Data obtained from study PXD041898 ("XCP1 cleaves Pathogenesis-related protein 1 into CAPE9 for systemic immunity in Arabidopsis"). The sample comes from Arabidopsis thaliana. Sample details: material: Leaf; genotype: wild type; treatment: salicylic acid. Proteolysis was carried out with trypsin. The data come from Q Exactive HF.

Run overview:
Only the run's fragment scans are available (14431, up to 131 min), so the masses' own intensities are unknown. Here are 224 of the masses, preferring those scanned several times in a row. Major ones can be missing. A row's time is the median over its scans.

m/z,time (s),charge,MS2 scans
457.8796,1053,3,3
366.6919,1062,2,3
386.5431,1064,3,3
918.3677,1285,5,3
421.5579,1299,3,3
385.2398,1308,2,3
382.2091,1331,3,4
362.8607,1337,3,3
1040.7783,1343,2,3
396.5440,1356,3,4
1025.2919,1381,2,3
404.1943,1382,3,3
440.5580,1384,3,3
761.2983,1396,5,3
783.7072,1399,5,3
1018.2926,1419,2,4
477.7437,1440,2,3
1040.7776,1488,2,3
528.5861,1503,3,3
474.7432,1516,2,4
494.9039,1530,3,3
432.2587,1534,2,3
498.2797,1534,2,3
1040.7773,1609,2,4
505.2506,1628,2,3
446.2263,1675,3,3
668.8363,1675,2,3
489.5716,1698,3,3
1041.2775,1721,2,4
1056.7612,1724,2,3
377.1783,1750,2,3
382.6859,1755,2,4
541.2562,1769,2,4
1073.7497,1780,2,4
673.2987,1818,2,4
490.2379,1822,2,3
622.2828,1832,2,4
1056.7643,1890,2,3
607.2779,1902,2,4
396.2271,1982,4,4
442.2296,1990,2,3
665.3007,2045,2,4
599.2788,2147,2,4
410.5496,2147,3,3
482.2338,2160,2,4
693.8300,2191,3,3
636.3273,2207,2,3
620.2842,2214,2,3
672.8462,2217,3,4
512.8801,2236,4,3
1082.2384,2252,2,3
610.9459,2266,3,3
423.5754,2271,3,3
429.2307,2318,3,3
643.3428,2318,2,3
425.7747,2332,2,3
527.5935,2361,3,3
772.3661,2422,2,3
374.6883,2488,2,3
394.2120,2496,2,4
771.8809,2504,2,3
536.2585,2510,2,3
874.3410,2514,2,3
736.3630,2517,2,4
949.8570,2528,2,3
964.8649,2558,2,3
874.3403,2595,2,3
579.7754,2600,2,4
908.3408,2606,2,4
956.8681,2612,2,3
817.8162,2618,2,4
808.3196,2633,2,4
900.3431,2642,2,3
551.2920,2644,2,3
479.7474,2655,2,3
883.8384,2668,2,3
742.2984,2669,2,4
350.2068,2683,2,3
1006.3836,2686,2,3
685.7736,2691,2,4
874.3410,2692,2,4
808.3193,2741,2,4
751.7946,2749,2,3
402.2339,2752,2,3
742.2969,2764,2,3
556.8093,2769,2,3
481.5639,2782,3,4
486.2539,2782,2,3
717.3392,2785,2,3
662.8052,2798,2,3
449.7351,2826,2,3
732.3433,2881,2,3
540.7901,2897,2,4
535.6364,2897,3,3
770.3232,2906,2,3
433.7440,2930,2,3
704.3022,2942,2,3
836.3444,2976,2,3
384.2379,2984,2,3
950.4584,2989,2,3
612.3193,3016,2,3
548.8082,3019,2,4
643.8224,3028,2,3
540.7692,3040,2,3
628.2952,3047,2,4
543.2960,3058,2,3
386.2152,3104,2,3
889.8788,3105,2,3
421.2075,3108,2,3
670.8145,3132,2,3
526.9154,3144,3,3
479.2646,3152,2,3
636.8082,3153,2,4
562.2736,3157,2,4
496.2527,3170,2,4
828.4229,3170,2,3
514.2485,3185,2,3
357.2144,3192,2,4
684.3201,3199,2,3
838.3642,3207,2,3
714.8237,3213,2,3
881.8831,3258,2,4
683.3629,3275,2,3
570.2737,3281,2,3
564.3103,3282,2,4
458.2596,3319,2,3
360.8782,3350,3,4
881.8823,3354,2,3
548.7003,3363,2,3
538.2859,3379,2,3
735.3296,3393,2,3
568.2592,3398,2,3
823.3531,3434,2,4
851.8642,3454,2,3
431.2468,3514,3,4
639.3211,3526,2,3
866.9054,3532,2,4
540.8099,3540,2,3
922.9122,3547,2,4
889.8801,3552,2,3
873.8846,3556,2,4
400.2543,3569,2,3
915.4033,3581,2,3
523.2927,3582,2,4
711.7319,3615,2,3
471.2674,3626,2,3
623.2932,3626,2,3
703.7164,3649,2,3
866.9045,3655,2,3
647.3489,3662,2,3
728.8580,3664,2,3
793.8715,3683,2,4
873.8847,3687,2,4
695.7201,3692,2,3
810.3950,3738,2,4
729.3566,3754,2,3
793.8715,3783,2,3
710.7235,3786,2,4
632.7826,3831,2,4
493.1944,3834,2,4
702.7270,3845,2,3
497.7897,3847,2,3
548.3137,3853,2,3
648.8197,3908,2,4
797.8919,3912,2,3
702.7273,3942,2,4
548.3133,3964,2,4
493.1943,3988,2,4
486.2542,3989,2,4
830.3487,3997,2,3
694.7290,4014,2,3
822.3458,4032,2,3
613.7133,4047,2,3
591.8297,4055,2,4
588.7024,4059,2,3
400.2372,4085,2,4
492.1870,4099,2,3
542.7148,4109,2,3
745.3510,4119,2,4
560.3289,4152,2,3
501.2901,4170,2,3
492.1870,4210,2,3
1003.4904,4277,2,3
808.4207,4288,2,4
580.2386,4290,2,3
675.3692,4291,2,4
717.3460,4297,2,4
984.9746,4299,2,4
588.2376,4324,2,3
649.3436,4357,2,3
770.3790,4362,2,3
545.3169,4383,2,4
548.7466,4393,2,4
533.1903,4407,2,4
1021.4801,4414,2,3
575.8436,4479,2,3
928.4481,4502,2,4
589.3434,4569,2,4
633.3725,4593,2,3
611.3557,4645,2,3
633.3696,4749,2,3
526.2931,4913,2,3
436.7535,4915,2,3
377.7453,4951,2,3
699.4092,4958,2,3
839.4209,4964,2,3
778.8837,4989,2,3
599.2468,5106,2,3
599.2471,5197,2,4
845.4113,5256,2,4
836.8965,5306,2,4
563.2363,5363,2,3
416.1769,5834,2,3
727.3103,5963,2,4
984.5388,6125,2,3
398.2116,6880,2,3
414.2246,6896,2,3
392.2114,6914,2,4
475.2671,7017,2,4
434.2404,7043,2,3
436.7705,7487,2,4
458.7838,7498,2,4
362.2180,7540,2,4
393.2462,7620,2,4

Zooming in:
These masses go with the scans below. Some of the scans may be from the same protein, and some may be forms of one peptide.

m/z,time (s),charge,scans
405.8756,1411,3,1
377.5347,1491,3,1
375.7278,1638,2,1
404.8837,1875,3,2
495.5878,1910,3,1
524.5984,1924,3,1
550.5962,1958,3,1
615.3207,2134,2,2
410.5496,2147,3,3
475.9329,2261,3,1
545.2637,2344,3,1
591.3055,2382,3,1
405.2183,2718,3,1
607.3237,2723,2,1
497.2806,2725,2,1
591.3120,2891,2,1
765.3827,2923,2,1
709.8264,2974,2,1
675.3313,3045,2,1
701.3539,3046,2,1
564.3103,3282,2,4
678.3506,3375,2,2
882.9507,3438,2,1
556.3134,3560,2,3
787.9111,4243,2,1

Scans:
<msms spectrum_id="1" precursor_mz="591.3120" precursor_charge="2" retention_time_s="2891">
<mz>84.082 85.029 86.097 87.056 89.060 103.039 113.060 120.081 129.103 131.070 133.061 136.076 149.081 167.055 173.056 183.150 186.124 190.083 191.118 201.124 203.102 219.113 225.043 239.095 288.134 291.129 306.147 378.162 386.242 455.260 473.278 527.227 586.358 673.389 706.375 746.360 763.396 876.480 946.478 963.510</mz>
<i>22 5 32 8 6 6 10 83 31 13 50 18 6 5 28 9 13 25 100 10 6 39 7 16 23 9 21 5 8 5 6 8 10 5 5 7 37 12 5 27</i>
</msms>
Explained peaks: y1 +N 133.061; y2 +G 190.083; y3 +T 291.129; y4 +S 378.162; y7 +KSL 706.375; y8 +G 763.396; y9 +L 876.480; y10 +S 963.510; b2 +AF 219.113; b3 +S 306.147; y2-17 173.056; y10-17 946.478; b3-18 288.134; a2 191.118; int GK 186.124; int SL 201.124; int SLGK 386.242; imm K-17 84.082; imm L/I 86.097; imm N 87.056; imm F 120.081
Candidate: AFSLGKSLSTGN, probability 0.99
From: Large ribosomal subunit protein bL32c (rpl32, P61847)

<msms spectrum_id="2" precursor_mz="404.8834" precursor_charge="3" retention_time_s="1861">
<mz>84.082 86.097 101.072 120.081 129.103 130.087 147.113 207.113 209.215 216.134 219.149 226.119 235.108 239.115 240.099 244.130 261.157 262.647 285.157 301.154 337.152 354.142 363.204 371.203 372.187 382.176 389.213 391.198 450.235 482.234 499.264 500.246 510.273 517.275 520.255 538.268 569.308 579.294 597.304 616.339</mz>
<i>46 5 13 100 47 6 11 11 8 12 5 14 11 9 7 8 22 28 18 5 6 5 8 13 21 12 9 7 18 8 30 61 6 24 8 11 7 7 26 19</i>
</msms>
Explained peaks: y1 +K 147.113; y2 +N 261.157; y3 +Q 389.213; y4 +Q 517.275; y5 +V 616.339; y8^2+ +SFF 499.264; b2 +SK 216.134; b4 +SF 450.235; b5 +F 597.304; y1-18 129.103; y1-17 130.087; y2-17 244.130; y3-18 371.203; y3-17 372.187; y4-17 500.246; b3-18 285.157; b5-18 579.294; a5 569.308; int SF-28 207.113; int SF 235.108; int KSF 363.204; int SFF 382.176; int KSFF 510.273; imm K-17 84.082; imm Q 101.072; imm F 120.081
Candidate: SKSFFVQQNK, probability 0.99
From: Large ribosomal subunit protein bL32c (rpl32, P61847)

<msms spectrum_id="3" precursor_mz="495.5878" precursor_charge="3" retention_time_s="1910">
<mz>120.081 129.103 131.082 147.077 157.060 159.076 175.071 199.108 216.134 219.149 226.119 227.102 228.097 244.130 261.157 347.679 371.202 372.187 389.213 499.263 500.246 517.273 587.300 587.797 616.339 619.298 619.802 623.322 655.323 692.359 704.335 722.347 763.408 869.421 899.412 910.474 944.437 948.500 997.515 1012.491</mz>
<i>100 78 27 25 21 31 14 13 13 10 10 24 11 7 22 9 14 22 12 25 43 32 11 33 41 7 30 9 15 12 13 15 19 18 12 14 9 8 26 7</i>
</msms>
Compared with scan 2, the neutral mass is about 272.11 Da heavier. The peaks in common include scan 2's y2, y3, y4, y5 and y8^2+. Shifted by that mass: scan 2's b4 to 722.347 (b7 here), b5 to 869.421 (b8 here).
Explained peaks: y2 +NK 261.157; y2^2+ 131.082; y3 +Q 389.213; y4 +Q 517.273; y5 +V 616.339; y6 +F 763.408; y7 +F 910.474; y8 +S 997.515; y8^2+ 499.263; y12^2+ 692.359; b2 +TG 159.076; b7 722.347; b8 +F 869.421; y1-18 129.103; y2-17 244.130; y3-18 371.202; y3-17 372.187; y4-17 500.246; y11-17^2+ 655.323; b7-18 704.335; int SK 216.134; imm F 120.081
Candidate: TGNSKSFFVQQNK, probability 0.99
From: Large ribosomal subunit protein bL32c (rpl32, P61847)

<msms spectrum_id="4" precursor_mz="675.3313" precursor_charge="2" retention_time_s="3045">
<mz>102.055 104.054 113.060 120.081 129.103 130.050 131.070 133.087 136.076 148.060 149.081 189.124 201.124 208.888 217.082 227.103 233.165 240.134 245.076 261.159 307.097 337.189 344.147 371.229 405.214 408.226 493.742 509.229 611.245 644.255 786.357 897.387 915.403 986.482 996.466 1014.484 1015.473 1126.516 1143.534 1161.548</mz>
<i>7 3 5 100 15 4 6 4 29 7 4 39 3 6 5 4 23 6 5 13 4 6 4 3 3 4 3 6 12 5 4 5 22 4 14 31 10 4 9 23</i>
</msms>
Explained peaks: y2 +IG 189.124; b3 +EKI 371.229; b7 786.357; b8 +E 915.403; b9 +V 1014.484; b10 +F 1161.548; b2-18 240.134; b8-18 897.387; b9-18 996.466; b10-18 1143.534; a1 102.055; a9 986.482; int ED-28 217.082; int FI-28 233.165; int ED 245.076; int FI 261.159; int DEV 344.147; imm F 120.081
Candidate: EKINGEDEVFIG, probability 0.85
From: Uncharacterized protein At2g37660, chloroplastic (At2g37660, O80934)

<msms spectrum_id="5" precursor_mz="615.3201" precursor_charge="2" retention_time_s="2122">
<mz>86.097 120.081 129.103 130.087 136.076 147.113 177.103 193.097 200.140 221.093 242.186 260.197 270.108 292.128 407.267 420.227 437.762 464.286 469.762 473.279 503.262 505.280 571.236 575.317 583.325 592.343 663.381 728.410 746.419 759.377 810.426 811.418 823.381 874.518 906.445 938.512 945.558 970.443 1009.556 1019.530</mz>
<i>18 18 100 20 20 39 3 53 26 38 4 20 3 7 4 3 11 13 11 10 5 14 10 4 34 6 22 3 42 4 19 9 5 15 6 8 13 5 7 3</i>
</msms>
Explained peaks: y1 +K 147.113; y2 +L 260.197; y3 +F 407.267; y4 +G 464.286; y5 +Q 592.343; y6 +A 663.381; y7 +M(ox) 810.426; y8 +K 938.512; y8^2+ 469.762; y9 +A 1009.556; y9^2+ 505.280; b2 +GY 221.093; b3 +A 292.128; b4 +K 420.227; b8 823.381; b9 +F 970.443; y1-18 129.103; y1-17 130.087; y2-18 242.186; y5-17 575.317; y7-64 746.419; y8-64 874.518; y8-64^2+ 437.762; y9-64 945.558; y9-64^2+ 473.279; b5-64 503.262; b8-64 759.377; b9-64 906.445; b10-64 1019.530; a2 193.097; parent-64^2+ 583.325; int AK 200.140; imm L/I 86.097; imm F 120.081; imm Y 136.076
Candidate: GYAKM(ox)AQGFLK, probability 0.99
From: Nodulin-related protein 2 (At1g13930, Q9XI93)

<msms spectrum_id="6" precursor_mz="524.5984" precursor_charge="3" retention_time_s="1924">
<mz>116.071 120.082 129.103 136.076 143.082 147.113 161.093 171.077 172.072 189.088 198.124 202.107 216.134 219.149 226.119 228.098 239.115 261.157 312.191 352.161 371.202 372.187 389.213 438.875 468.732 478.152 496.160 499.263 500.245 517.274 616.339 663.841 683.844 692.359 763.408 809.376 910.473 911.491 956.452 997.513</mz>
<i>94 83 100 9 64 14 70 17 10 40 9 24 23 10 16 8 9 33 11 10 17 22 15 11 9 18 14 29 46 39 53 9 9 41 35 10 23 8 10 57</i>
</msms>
Compared with scan 3, this peptide measures about 87.03 Da heavier. The peaks in common include that scan's y3, y4, y5, y6, y7, y8, y8^2+ and y12^2+. Shifted by that mass: scan 3's b7 to 809.376 (b8 here), b8 to 956.452 (b9 here).
Explained peaks: y1 +K 147.113; y2 +N 261.157; y3 +Q 389.213; y4 +Q 517.274; y5 +V 616.339; y6 +F 763.408; y7 +F 910.473; y8 +S 997.513; y8^2+ 499.263; y11^2+ +NSK 663.841; y12^2+ +G 692.359; b2 +ST 189.088; b8 809.376; b9 +F 956.452; y1-18 129.103; y3-18 371.202; y3-17 372.187; y4-17 500.245; y12-17^2+ 683.844; b2-18 171.077; b3-18 228.098; a2 161.093; int GN 172.072; int SK-18 198.124; int SK 216.134; imm F 120.082
Candidate: STGNSKSFFVQQNK, probability 0.99
From: Large ribosomal subunit protein bL32c (rpl32, P61847)

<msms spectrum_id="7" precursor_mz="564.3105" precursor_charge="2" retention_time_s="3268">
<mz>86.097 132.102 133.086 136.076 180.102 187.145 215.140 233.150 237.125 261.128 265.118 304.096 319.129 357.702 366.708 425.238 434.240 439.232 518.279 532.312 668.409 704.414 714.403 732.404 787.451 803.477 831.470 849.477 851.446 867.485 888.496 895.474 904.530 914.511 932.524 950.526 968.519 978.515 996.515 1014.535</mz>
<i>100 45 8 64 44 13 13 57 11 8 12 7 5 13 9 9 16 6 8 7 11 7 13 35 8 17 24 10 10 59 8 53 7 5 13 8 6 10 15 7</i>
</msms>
Explained peaks: y1 +L 132.102; y2 +T 233.150; y7 867.485; y8 +M(ox) 1014.535; b2 +LM(ox) 261.128; b4 +TR 518.279; b6 +LT 732.404; b6^2+ 366.708; b7 +Y 895.474; b8 +T 996.515; y2-18 215.140; y7-18 849.477; b6-64 668.409; b6-18 714.403; b6-18^2+ 357.702; b7-64 831.470; b7-18^2+ 439.232; b8-64 932.524; b8-18 978.515; a6 704.414; parent-64^2+ 532.312; int TY-28 237.125; int TY 265.118; imm L/I 86.097; imm Y 136.076
Candidate: LM(ox)TRLTYTL, probability 0.99
From: Oxygen-evolving enhancer protein 1-1, chloroplastic (PSBO1, P23321) (or a close relative)

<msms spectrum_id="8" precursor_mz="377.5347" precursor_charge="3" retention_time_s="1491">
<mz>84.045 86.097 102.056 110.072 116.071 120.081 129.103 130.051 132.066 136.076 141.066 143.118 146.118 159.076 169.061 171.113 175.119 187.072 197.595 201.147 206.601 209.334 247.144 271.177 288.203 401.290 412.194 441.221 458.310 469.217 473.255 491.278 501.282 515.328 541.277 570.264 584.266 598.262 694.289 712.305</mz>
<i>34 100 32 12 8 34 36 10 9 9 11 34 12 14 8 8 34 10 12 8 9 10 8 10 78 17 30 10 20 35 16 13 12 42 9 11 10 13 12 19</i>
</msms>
Explained peaks: y1 +R 175.119; y2 +L 288.203; y3 +I 401.290; y3^2+ 201.147; y4 +G 458.310; y5 +G 515.328; y10^2+ 501.282; b2 +EG 187.072; y2-17 271.177; b2-18 169.061; b4-18 412.194; b4-18^2+ 206.601; b5-18 469.217; b6-18 598.262; b8-18 712.305; a1 102.056; a2 159.076; int GI-28 143.118; int GI 171.113; imm E-18 84.045; imm L/I 86.097
Candidate: EGSRGEGGILR, probability 0.99
From: Succinate dehydrogenase [ubiquinone] flavoprotein subunit 1, mitochondrial (SDH1-1, O82663)

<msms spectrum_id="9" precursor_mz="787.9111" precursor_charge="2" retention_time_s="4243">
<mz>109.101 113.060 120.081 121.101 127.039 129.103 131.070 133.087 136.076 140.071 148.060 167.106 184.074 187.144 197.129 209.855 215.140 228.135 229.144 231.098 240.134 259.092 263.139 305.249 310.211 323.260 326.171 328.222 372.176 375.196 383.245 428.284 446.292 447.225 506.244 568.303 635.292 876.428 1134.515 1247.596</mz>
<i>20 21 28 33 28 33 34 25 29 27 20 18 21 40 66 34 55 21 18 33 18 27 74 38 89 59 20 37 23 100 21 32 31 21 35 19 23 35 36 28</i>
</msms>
Explained peaks: y1 +E 148.060; y4 +KTE 506.244; y5 +E 635.292; y7 +LQ 876.428; y9 +EE 1134.515; y10 +L 1247.596; b2 +IT 215.140; b3 +L 328.222; y2-18 259.092; b2-18 197.129; b3-18 310.211; a2 187.144; int LEE 372.176
Candidate: ITLLEELQEKTEE, probability 0.99
From: Dehydrin COR47 (COR47, P31168)

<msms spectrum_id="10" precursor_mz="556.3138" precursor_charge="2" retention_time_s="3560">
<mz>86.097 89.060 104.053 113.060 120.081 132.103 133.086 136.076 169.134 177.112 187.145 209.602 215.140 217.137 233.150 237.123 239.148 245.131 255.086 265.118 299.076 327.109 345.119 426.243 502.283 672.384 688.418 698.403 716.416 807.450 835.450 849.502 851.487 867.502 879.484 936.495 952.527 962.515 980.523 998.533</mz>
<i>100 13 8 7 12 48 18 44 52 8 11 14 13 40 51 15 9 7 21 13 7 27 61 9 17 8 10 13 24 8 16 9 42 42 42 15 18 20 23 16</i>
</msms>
Compared with scan 7, the neutral mass is about 15.99 Da lighter. The peaks in common include scan 7's y1, y2 and y7. Shifted by that mass: scan 7's b2 to 245.131, b4 to 502.283, b6 to 716.416, b7 to 879.484, b8 to 980.523.
Explained peaks: y1 +L 132.103; y2 +T 233.150; y7 867.502; y8 +M 998.533; b2 +LM 245.131; b4 +TR 502.283; b6 +LT 716.416; b7 +Y 879.484; b8 +T 980.523; y2-18 215.140; b6-18 698.403; b8-18 962.515; a2 217.137; a6 688.418; a7 851.487; a8 952.527; int TY-28 237.123; int TY 265.118; imm L/I 86.097; imm M 104.053; imm Y 136.076
Candidate: LMTRLTYTL, probability 0.99
From: Oxygen-evolving enhancer protein 1-1, chloroplastic (PSBO1, P23321) (or a close relative)

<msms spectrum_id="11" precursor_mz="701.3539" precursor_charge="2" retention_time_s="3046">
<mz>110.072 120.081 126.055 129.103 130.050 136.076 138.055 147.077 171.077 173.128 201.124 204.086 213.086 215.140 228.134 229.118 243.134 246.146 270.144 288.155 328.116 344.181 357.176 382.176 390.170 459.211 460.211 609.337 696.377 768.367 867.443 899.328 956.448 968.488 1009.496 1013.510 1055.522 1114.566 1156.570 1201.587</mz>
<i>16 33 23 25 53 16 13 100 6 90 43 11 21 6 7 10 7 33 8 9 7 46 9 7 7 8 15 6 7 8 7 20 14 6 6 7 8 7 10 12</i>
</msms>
Explained peaks: y1 +Q 147.077; y2 +V 246.146; y9 1013.510; y10 +T 1114.566; y11 +S 1201.587; b2 +SL 201.124; b3 +S 288.155; b10 1009.496; b11 +F 1156.570; y1-17 130.050; y2-18 228.134; y2-17 229.118; b3-18 270.144; a2 173.128; int SFF 382.176; imm F 120.081
Candidate: SLSTGNSKSFFVQ, probability 0.99
From: Large ribosomal subunit protein bL32c (rpl32, P61847)

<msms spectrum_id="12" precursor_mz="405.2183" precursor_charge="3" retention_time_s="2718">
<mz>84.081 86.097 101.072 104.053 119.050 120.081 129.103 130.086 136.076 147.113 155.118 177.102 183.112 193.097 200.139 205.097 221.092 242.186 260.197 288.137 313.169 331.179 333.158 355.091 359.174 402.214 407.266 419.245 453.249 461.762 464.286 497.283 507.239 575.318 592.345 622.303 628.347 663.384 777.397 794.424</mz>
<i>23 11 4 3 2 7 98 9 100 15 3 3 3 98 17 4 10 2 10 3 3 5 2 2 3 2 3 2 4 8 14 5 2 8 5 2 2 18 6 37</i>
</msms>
Compared with scan 5, this peptide measures about 15.99 Da lighter. Recurring here: scan 5's b2, y1, y2, y3, y4, y5 and y6. Moved by the same mass, divided by the ion's charge: that scan's y7 to 794.424, y8^2+ to 461.762, y9^2+ to 497.283.
Explained peaks: y1 +K 147.113; y2 +L 260.197; y3 +F 407.266; y4 +G 464.286; y5 +Q 592.345; y6 +A 663.384; y7 +M 794.424; y8^2+ +K 461.762; y9^2+ +A 497.283; b2 +GY 221.092; b6 622.303; y1-18 129.103; y1-17 130.086; y2-18 242.186; y5-17 575.318; y7-17 777.397; y8-17^2+ 453.249; b4-18 402.214; a2 193.097; int GF-28 177.102; int AK 200.139; int GF 205.097; int AKM 331.179; int QGF 333.158; imm K-17 84.081; imm L/I 86.097; imm Q 101.072; imm M 104.053; imm F 120.081; imm Y 136.076
Candidate: GYAKMAQGFLK, probability 0.99
From: Nodulin-related protein 2 (At1g13930, Q9XI93)

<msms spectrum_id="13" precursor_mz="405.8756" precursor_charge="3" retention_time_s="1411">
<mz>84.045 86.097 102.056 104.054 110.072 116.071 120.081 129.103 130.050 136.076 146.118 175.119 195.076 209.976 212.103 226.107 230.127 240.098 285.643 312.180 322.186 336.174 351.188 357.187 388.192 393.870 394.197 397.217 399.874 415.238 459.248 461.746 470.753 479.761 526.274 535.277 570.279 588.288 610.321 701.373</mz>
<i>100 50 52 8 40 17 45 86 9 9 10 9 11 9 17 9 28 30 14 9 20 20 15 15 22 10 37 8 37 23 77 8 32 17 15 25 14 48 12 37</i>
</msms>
Explained peaks: y2 +RF 322.186; y3 +H 459.248; y3^2+ 230.127; y4 +E 588.288; y5 +L 701.373; y5^2+ 351.188; y6^2+ +K 415.238; y7^2+ +E 479.761; y4-18 570.279; y4-18^2+ 285.643; y7-18^2+ 470.753; y8-17^2+ 535.277; b2-18 240.098; b5-18 610.321; a1 102.056; parent-18^3+ 399.874; imm E-18 84.045; imm L/I 86.097; imm H 110.072; imm F 120.081
Candidate: EQEKLEHRF, probability 0.99
From: Cytochrome b-c1 complex subunit 8-1, mitochondrial (UCRQ-1, Q9SG91) (or a close relative)

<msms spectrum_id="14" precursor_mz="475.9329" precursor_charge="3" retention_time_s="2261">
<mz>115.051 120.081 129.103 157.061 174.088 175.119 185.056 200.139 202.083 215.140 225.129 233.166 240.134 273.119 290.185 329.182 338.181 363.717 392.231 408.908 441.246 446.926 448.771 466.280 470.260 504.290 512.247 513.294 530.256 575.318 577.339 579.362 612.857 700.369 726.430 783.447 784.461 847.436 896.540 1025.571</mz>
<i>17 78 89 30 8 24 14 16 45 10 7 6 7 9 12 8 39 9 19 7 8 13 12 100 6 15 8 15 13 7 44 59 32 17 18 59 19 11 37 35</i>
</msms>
Explained peaks: y1 +R 175.119; y2 +Y 338.181; y3 +K 466.280; y4 +I 579.362; y4^2+ 290.185; y5 +F 726.430; y5^2+ 363.717; y6 +G 783.447; y6^2+ 392.231; y7 +I 896.540; y7^2+ 448.771; y8 +E 1025.571; y8^2+ 513.294; y9^2+ +K 577.339; y10^2+ +A 612.857; y10^3+ 408.908; y11^3+ +N 446.926; b2 +SN 202.083; b3 +A 273.119; b5 +KE 530.256; b7 +IG 700.369; b8 +F 847.436; y3-17^2+ 225.129; y8-18^2+ 504.290; b2-17 185.056; b5-18 512.247; a2 174.088; parent-17^3+ 470.260; int AK 200.139; int AKE 329.182; imm F 120.081
Candidate: SNAKEIGFIKYR, probability 0.99
From: Small ribosomal subunit protein uS14z/uS14y/uS14x (RPS29A, Q680P8)

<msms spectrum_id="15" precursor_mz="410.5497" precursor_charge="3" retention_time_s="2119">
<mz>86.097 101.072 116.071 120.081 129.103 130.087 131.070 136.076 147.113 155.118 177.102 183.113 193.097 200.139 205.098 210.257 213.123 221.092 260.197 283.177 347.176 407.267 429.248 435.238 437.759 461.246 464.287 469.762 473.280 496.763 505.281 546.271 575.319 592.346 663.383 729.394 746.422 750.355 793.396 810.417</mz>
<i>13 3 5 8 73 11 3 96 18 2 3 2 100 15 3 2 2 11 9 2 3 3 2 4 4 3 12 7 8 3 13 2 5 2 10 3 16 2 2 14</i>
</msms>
The same neutral mass as scan 5, at another charge and at about the same time. The peaks in common include that scan's y2, y3, y4, y5, y6, y7, y8^2+ and y9^2+.
Explained peaks: y1 +K 147.113; y2 +L 260.197; y3 +F 407.267; y4 +G 464.287; y5 +Q 592.346; y6 +A 663.383; y7 +M(ox) 810.417; y8^2+ +K 469.762; y9^2+ +A 505.281; b2 +GY 221.092; y1-18 129.103; y1-17 130.087; y5-17 575.319; y7-64 746.422; y7-17 793.396; y8-64^2+ 437.759; y8-17^2+ 461.246; y9-64^2+ 473.280; y9-17^2+ 496.763; a2 193.097; int GF-28 177.102; int AK 200.139; int GF 205.098; int AKM(ox) 347.176; imm L/I 86.097; imm Q 101.072; imm F 120.081; imm Y 136.076
Candidate: GYAKM(ox)AQGFLK, probability 0.99
From: Nodulin-related protein 2 (At1g13930, Q9XI93)

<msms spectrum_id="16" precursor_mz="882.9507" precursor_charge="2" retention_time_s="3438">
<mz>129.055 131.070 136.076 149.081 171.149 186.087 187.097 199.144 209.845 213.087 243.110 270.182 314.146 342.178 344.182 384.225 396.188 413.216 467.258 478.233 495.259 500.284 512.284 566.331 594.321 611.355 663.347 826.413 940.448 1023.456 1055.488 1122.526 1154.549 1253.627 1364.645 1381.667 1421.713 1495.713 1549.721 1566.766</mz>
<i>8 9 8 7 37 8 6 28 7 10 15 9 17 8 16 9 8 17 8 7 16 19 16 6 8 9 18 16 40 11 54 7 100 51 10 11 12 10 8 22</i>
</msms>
Explained peaks: y3 +PDL 344.182; y4 +R 500.284; y5 +Y 663.347; y6 +Y 826.413; y7 +N 940.448; y8 +D 1055.488; y9 +V 1154.549; y10 +V 1253.627; y11 +Q 1381.667; y12 +N 1495.713; y13 +A 1566.766; b2 +VV 199.144; b3 +A 270.182; b4 +N 384.225; b5 +Q 512.284; b6 +V 611.355; b12 1421.713; y11-17 1364.645; y13-17 1549.721; b5-17 495.259; b6-17 594.321; a2 171.149; int AN 186.087; int PD 213.087; int NQ 243.110; int ANQ 314.146; int NQV 342.178; int VANQ 413.216; imm Y 136.076
Candidate: VVANQVVDNYYRPDL, probability 0.99
From: Large ribosomal subunit protein eL28y (RPL28C, Q9M0E2)

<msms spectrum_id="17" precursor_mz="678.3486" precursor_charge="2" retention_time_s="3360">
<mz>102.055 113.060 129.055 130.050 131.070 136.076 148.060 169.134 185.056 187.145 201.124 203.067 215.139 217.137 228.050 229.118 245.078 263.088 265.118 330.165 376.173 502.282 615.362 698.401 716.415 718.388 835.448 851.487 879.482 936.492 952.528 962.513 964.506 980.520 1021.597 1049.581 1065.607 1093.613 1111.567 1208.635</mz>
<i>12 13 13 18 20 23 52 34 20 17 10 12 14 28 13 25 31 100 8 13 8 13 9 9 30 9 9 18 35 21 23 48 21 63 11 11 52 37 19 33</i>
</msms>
Relative to scan 10, this peptide measures about 244.07 Da heavier. Recurring here: scan 10's b4, b6, b7 and b8. Shifted by that mass: scan 10's y1 to 376.173 (y3 here), y7 to 1111.567 (y9 here).
Explained peaks: y1 +E 148.060; y2 +D 263.088; y3 +L 376.173; y9 1111.567; b4 502.282; b5 +L 615.362; b6 +T 716.415; b7 +Y 879.482; b8 +T 980.520; b9 +L 1093.613; b10 +D 1208.635; y1-18 130.050; y2-18 245.078; b6-18 698.401; b8-18 962.513; a2 217.137; a7 851.487; a8 952.528; int LT-28 187.145; int LD-28 201.124; int LT 215.139; int LD 229.118; int TY 265.118; int TLD 330.165; imm E 102.055; imm Y 136.076
Candidate: LMTRLTYTLDE, probability 0.99
From: Oxygen-evolving enhancer protein 1-1, chloroplastic (PSBO1, P23321) (or a close relative)

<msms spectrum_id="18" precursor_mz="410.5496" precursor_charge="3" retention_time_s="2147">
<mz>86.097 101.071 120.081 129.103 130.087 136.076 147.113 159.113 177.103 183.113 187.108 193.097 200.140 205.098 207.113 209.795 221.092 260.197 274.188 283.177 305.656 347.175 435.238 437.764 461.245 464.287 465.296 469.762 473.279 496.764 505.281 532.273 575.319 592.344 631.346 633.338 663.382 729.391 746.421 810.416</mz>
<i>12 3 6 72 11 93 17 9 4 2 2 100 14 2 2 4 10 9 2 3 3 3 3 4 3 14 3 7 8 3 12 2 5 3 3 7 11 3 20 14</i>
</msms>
Same precursor as scan 15 and at about the same time. Shared peaks include that scan's y1, y2, y4, y5, y6, y7, y8^2+ and y9^2+.
Explained peaks: y1 +K 147.113; y2 +L 260.197; y4 +GF 464.287; y5 +Q 592.344; y6 +A 663.382; y7 +M(ox) 810.416; y8^2+ +K 469.762; y9^2+ +A 505.281; b2 +GY 221.092; y1-18 129.103; y1-17 130.087; y5-17 575.319; y7-64 746.421; y8-64^2+ 437.764; y8-17^2+ 461.245; y9-64^2+ 473.279; y9-17^2+ 496.764; a2 193.097; int GF-28 177.103; int AK 200.140; int GF 205.098; int AKM(ox) 347.175; imm L/I 86.097; imm Q 101.071; imm F 120.081; imm Y 136.076
Candidate: GYAKM(ox)AQGFLK, probability 0.99
From: Nodulin-related protein 2 (At1g13930, Q9XI93)

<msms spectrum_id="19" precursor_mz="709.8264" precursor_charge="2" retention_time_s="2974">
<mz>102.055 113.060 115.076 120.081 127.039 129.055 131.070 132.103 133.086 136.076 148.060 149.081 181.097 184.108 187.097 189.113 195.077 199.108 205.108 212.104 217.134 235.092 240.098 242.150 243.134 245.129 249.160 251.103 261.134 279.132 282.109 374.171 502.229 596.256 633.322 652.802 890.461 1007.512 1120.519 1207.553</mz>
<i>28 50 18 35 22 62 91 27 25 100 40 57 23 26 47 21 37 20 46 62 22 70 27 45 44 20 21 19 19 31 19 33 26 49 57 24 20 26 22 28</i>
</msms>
Explained peaks: y1 +L 132.103; y5 633.322; y7 +EK 890.461; y9 +DD 1120.519; y10 +S 1207.553; y11^2+ +P 652.802; b2 +NP 212.104; y2-18 242.150; y2-17 243.134; b2-17 195.077; b3-17 282.109; a2 184.108; int PFE 374.171; int PFEQ 502.229; imm E 102.055; imm F 120.081
Candidate: NPSDDEKPFEQL, probability 0.99
From: Copper transporter 6 (COPT6, Q8GWP3)

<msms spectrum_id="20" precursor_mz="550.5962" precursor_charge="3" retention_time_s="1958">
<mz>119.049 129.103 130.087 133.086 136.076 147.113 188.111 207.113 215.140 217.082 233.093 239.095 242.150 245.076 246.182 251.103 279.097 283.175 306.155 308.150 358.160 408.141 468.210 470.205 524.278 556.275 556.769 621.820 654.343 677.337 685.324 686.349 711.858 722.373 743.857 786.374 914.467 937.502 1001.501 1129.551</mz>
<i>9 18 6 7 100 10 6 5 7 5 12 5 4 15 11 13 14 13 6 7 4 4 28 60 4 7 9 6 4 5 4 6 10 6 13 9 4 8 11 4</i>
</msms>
Explained peaks: y1 +K 147.113; y2 +V 246.182; y5 +YM(ox)E 685.324; y6 +T 786.374; y7 +K 914.467; y8 +S 1001.501; y9 +Q 1129.551; y10^2+ +I 621.820; y11^2+ +E 686.349; y12^2+ +D 743.857; b2 +YD 279.097; b3 +E 408.141; y1-18 129.103; y1-17 130.087; y6-64 722.373; y8-64 937.502; y9-18^2+ 556.275; y9-17^2+ 556.769; y11-64^2+ 654.343; y11-18^2+ 677.337; y12-64^2+ 711.858; a2 251.103; int DE-28 217.082; int IQ 242.150; int DE 245.076; int DEI 358.160; imm Y 136.076
Candidate: YDEIQSKTYM(ox)EVK, probability 0.99
From: Oxygen-evolving enhancer protein 1-1, chloroplastic (PSBO1, P23321) (or a close relative)

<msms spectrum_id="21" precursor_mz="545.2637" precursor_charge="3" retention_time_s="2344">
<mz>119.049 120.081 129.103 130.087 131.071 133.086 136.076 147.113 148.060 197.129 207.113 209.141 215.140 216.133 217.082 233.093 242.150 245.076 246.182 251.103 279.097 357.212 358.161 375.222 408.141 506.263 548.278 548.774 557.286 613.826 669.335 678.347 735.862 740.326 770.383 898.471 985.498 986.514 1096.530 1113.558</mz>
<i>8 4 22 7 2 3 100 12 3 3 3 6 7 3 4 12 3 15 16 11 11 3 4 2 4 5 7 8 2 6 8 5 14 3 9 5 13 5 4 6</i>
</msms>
Against scan 20, the neutral mass is about 16.00 Da lighter. Shared peaks include that scan's b2, b3, y1 and y2. Shifted by that mass: scan 20's y5 to 669.335, y6 to 770.383, y7 to 898.471, y8 to 985.498, y9 to 1113.558.
Explained peaks: y1 +K 147.113; y2 +V 246.182; y3 +E 375.222; y4 +M 506.263; y5 +Y 669.335; y6 +T 770.383; y7 +K 898.471; y8 +S 985.498; y9 +Q 1113.558; y9^2+ 557.286; y10^2+ +I 613.826; y11^2+ +E 678.347; y12^2+ +D 735.862; b2 +YD 279.097; b3 +E 408.141; y1-18 129.103; y1-17 130.087; y3-18 357.212; y9-17 1096.530; y9-18^2+ 548.278; y9-17^2+ 548.774; a2 251.103; int SK 216.133; int DE-28 217.082; int IQ 242.150; int DE 245.076; int DEI 358.161; imm Y 136.076
Candidate: YDEIQSKTYMEVK, probability 0.99
From: Oxygen-evolving enhancer protein 1-1, chloroplastic (PSBO1, P23321) (or a close relative)

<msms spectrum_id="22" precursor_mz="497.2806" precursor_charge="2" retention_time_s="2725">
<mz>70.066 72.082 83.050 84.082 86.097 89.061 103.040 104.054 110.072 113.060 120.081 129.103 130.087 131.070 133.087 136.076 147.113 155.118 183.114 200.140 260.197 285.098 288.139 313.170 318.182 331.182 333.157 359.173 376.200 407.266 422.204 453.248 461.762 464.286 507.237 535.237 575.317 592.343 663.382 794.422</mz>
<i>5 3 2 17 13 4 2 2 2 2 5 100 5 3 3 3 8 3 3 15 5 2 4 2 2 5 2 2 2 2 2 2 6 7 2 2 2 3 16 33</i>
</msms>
Compared with scan 12, the neutral mass is about 220.09 Da lighter. Shared peaks include that scan's y1, y2, y3, y4, y5, y6, y7 and y8^2+.
Explained peaks: y1 +K 147.113; y2 +L 260.197; y3 +F 407.266; y4 +G 464.286; y5 +Q 592.343; y6 +A 663.382; y7 +M 794.422; y8^2+ +K 461.762; b2 +AK 200.140; b3 +M 331.182; y1-18 129.103; y1-17 130.087; y5-17 575.317; y8-17^2+ 453.248; b2-17 183.114; b3-18 313.170; b7-17^2+ 359.173; int GFL 318.182; int QGF 333.157; imm K-17 84.082; imm L/I 86.097; imm M 104.054; imm F 120.081
Candidate: AKMAQGFLK, probability 0.99
From: Nodulin-related protein 2 (At1g13930, Q9XI93)

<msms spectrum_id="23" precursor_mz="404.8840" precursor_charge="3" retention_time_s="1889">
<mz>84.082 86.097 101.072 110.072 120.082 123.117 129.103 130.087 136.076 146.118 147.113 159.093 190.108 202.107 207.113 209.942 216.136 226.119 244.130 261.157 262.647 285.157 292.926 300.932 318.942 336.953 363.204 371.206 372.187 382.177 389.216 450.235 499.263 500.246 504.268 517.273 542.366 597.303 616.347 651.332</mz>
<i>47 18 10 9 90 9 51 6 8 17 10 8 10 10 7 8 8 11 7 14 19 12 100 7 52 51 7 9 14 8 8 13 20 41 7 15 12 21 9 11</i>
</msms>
The same precursor as scan 2 and at about the same time. Recurring here: that scan's b4, b5, y1, y2, y3, y4, y5 and y8^2+.
Explained peaks: y1 +K 147.113; y2 +N 261.157; y3 +Q 389.216; y4 +Q 517.273; y5 +V 616.347; y8^2+ +SFF 499.263; b2 +SK 216.136; b4 +SF 450.235; b5 +F 597.303; y1-18 129.103; y1-17 130.087; y2-17 244.130; y3-18 371.206; y3-17 372.187; y4-17 500.246; b3-18 285.157; int KSF 363.204; int SFF 382.177; imm K-17 84.082; imm Q 101.072; imm F 120.082
Candidate: SKSFFVQQNK, probability 0.99
From: Large ribosomal subunit protein bL32c (rpl32, P61847)

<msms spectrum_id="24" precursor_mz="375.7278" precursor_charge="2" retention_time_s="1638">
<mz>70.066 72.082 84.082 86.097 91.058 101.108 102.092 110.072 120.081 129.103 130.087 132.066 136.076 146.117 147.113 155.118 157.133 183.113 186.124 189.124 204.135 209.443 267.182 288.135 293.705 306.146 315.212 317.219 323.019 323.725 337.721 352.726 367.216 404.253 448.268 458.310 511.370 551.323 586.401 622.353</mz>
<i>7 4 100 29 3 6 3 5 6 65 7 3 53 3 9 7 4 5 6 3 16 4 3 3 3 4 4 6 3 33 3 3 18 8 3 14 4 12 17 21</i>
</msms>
Explained peaks: y1 +K 147.113; y2 +G 204.135; y3 +L 317.219; y4 +S 404.253; y5 +F 551.323; y6 +A 622.353; y1-18 129.103; y1-17 130.087; y2-18 186.124; b2-17 183.113; a1 101.108; parent-17^2+ 367.216; int AFS-18 288.135; int AFS 306.146; imm K-17 84.082; imm L/I 86.097; imm F 120.081
Candidate: KAFSLGK, probability 0.99
From: Large ribosomal subunit protein bL32c (rpl32, P61847)

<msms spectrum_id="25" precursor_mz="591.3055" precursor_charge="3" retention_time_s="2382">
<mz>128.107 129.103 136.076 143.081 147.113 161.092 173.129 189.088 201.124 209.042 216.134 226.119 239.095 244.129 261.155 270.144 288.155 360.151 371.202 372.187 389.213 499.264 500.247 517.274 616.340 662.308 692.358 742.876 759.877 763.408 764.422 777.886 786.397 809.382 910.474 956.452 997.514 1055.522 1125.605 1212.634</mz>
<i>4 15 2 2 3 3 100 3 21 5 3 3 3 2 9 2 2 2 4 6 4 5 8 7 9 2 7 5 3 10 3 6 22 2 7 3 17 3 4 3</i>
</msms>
Compared with scan 6, this peptide measures about 200.12 Da heavier. Shared peaks include that scan's y2, y3, y4, y5, y6, y7, y8 and y8^2+.
Explained peaks: y1 +K 147.113; y2 +N 261.155; y3 +Q 389.213; y4 +Q 517.274; y5 +V 616.340; y6 +F 763.408; y7 +F 910.474; y8 +S 997.514; y8^2+ 499.264; y9 +K 1125.605; y10 +S 1212.634; y13^2+ +TGN 742.876; y14^2+ +S 786.397; b2 +SL 201.124; b3 +S 288.155; b13^2+ 692.358; y1-18 129.103; y2-17 244.129; y3-18 371.202; y3-17 372.187; y4-17 500.247; y14-17^2+ 777.886; b3-18 270.144; a2 173.129; int ST-28 161.092; int ST 189.088; int SK 216.134; int STGN 360.151
Candidate: SLSTGNSKSFFVQQNK, probability 0.99
From: Large ribosomal subunit protein bL32c (rpl32, P61847)

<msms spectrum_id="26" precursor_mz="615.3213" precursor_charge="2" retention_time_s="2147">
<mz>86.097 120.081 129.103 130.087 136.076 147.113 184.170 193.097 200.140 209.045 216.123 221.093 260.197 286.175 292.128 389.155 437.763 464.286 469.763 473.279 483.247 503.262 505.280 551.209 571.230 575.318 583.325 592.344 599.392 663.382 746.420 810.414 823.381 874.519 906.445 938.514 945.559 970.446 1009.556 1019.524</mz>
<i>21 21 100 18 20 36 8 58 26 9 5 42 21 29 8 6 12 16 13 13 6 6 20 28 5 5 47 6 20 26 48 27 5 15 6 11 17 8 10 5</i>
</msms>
The same neutral mass as scan 15, at another charge and at about the same time. The peaks in common include scan 15's y1, y2, y4, y5, y6, y7, y8^2+ and y9^2+.
Explained peaks: y1 +K 147.113; y2 +L 260.197; y4 +GF 464.286; y5 +Q 592.344; y6 +A 663.382; y7 +M(ox) 810.414; y8 +K 938.514; y8^2+ 469.763; y9 +A 1009.556; y9^2+ 505.280; b2 +GY 221.093; b3 +A 292.128; b8 823.381; b9 +F 970.446; y1-18 129.103; y1-17 130.087; y5-17 575.318; y7-64 746.420; y8-64 874.519; y8-64^2+ 437.763; y9-64 945.559; y9-64^2+ 473.279; b5-64 503.262; b9-64 906.445; a2 193.097; parent-64^2+ 583.325; int AK 200.140; imm L/I 86.097; imm F 120.081; imm Y 136.076
Candidate: GYAKM(ox)AQGFLK, probability 0.99
From: Nodulin-related protein 2 (At1g13930, Q9XI93)

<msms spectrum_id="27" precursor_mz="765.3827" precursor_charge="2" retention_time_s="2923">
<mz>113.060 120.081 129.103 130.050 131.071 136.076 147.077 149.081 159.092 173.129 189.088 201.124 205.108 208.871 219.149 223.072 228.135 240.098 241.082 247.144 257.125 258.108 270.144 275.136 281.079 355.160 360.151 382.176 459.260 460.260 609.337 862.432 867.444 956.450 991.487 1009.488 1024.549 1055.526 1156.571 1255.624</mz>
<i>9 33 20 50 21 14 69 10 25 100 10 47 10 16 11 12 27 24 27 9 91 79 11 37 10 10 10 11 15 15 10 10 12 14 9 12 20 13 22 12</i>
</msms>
Against scan 11, this peptide measures about 128.06 Da heavier. The peaks in common include scan 11's b2, b10, b11 and y1.
Explained peaks: y1 +Q 147.077; y2 +Q 275.136; b2 +SL 201.124; b9 862.432; b10 +F 1009.488; b11 +F 1156.571; b12 +V 1255.624; y1-17 130.050; y2-18 257.125; y2-17 258.108; b3-18 270.144; b10-18 991.487; a2 173.129; int ST 189.088; int FV-28 219.149; int VQ 228.135; int FV 247.144; int STGN 360.151; int SFF 382.176; imm F 120.081
Candidate: SLSTGNSKSFFVQQ, probability 0.90
From: Large ribosomal subunit protein bL32c (rpl32, P61847)

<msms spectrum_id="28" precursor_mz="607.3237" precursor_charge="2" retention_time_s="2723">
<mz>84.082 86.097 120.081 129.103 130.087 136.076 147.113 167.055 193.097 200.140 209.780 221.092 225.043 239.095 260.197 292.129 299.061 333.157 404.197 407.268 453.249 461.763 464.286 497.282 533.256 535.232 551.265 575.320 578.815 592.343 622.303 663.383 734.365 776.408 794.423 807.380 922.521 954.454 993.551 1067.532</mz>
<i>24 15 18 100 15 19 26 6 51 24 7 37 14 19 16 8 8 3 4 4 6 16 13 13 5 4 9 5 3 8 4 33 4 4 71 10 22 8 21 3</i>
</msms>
The same neutral mass as scan 12, at another charge and at about the same time. Recurring here: scan 12's y2, y3, y4, y5, y6, y7, y8^2+ and y9^2+.
Explained peaks: y1 +K 147.113; y2 +L 260.197; y3 +F 407.268; y4 +G 464.286; y5 +Q 592.343; y6 +A 663.383; y7 +M 794.423; y8 +K 922.521; y8^2+ 461.763; y9 +A 993.551; y9^2+ 497.282; y10^2+ +Y 578.815; b2 +GY 221.092; b3 +A 292.129; b5 +KM 551.265; b6 +A 622.303; b8 +QG 807.380; b8^2+ 404.197; b9 +F 954.454; b10 +L 1067.532; y1-18 129.103; y1-17 130.087; y5-17 575.320; y8-17^2+ 453.249; b5-18 533.256; a2 193.097; int AK 200.140; int QGF 333.157; imm K-17 84.082; imm L/I 86.097; imm F 120.081; imm Y 136.076
Candidate: GYAKMAQGFLK, probability 0.99
From: Nodulin-related protein 2 (At1g13930, Q9XI93)

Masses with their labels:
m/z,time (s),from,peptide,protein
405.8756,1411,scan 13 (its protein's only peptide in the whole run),EQEKLEHRF,UCRQ-1 (or a close relative) (rests on one peptide)
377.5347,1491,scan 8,EGSRGEGGILR,SDH1-1
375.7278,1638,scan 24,KAFSLGK,rpl32
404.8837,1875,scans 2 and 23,SKSFFVQQNK,rpl32
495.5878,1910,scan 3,TGNSKSFFVQQNK,rpl32
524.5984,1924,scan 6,STGNSKSFFVQQNK,rpl32
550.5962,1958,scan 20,YDEIQSKTYM(ox)EVK,PSBO1 (or a close relative)
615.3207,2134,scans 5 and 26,GYAKM(ox)AQGFLK,At1g13930
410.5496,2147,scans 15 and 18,GYAKM(ox)AQGFLK,At1g13930
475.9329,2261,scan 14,SNAKEIGFIKYR,RPS29A
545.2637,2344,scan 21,YDEIQSKTYMEVK,PSBO1 (or a close relative)
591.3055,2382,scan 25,SLSTGNSKSFFVQQNK,rpl32
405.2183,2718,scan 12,GYAKMAQGFLK,At1g13930
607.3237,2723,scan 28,GYAKMAQGFLK,At1g13930
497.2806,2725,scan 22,AKMAQGFLK,At1g13930
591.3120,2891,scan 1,AFSLGKSLSTGN,rpl32
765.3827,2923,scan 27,SLSTGNSKSFFVQQ,rpl32
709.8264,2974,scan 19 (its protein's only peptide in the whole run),NPSDDEKPFEQL,COPT6 (rests on one peptide)
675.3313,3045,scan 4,EKINGEDEVFIG,At2g37660
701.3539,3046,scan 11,SLSTGNSKSFFVQ,rpl32
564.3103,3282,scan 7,LM(ox)TRLTYTL,PSBO1 (or a close relative)
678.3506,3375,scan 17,LMTRLTYTLDE,PSBO1 (or a close relative)
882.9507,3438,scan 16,VVANQVVDNYYRPDL,RPL28C
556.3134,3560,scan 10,LMTRLTYTL,PSBO1 (or a close relative)
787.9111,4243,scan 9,ITLLEELQEKTEE,COR47

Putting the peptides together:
- Scans 1, 2, 3, 6, 11, 23, 24, 25 and 27: 8 peptides of Large ribosomal subunit protein bL32c (rpl32, P61847). These scans cover residues 30-52 of its 52 residues.
- Scans 5, 12, 15, 18, 22, 26 and 28: 2 peptides of Nodulin-related protein 2 (At1g13930, Q9XI93). These scans cover residues 145-155 of its 155 residues.
- Scans 7, 10, 17, 20 and 21: 3 peptides of Oxygen-evolving enhancer protein 1-1, chloroplastic (PSBO1, P23321). These scans cover residues 94-106 and 163-173 of its 332 residues. Each could also come from a close relative.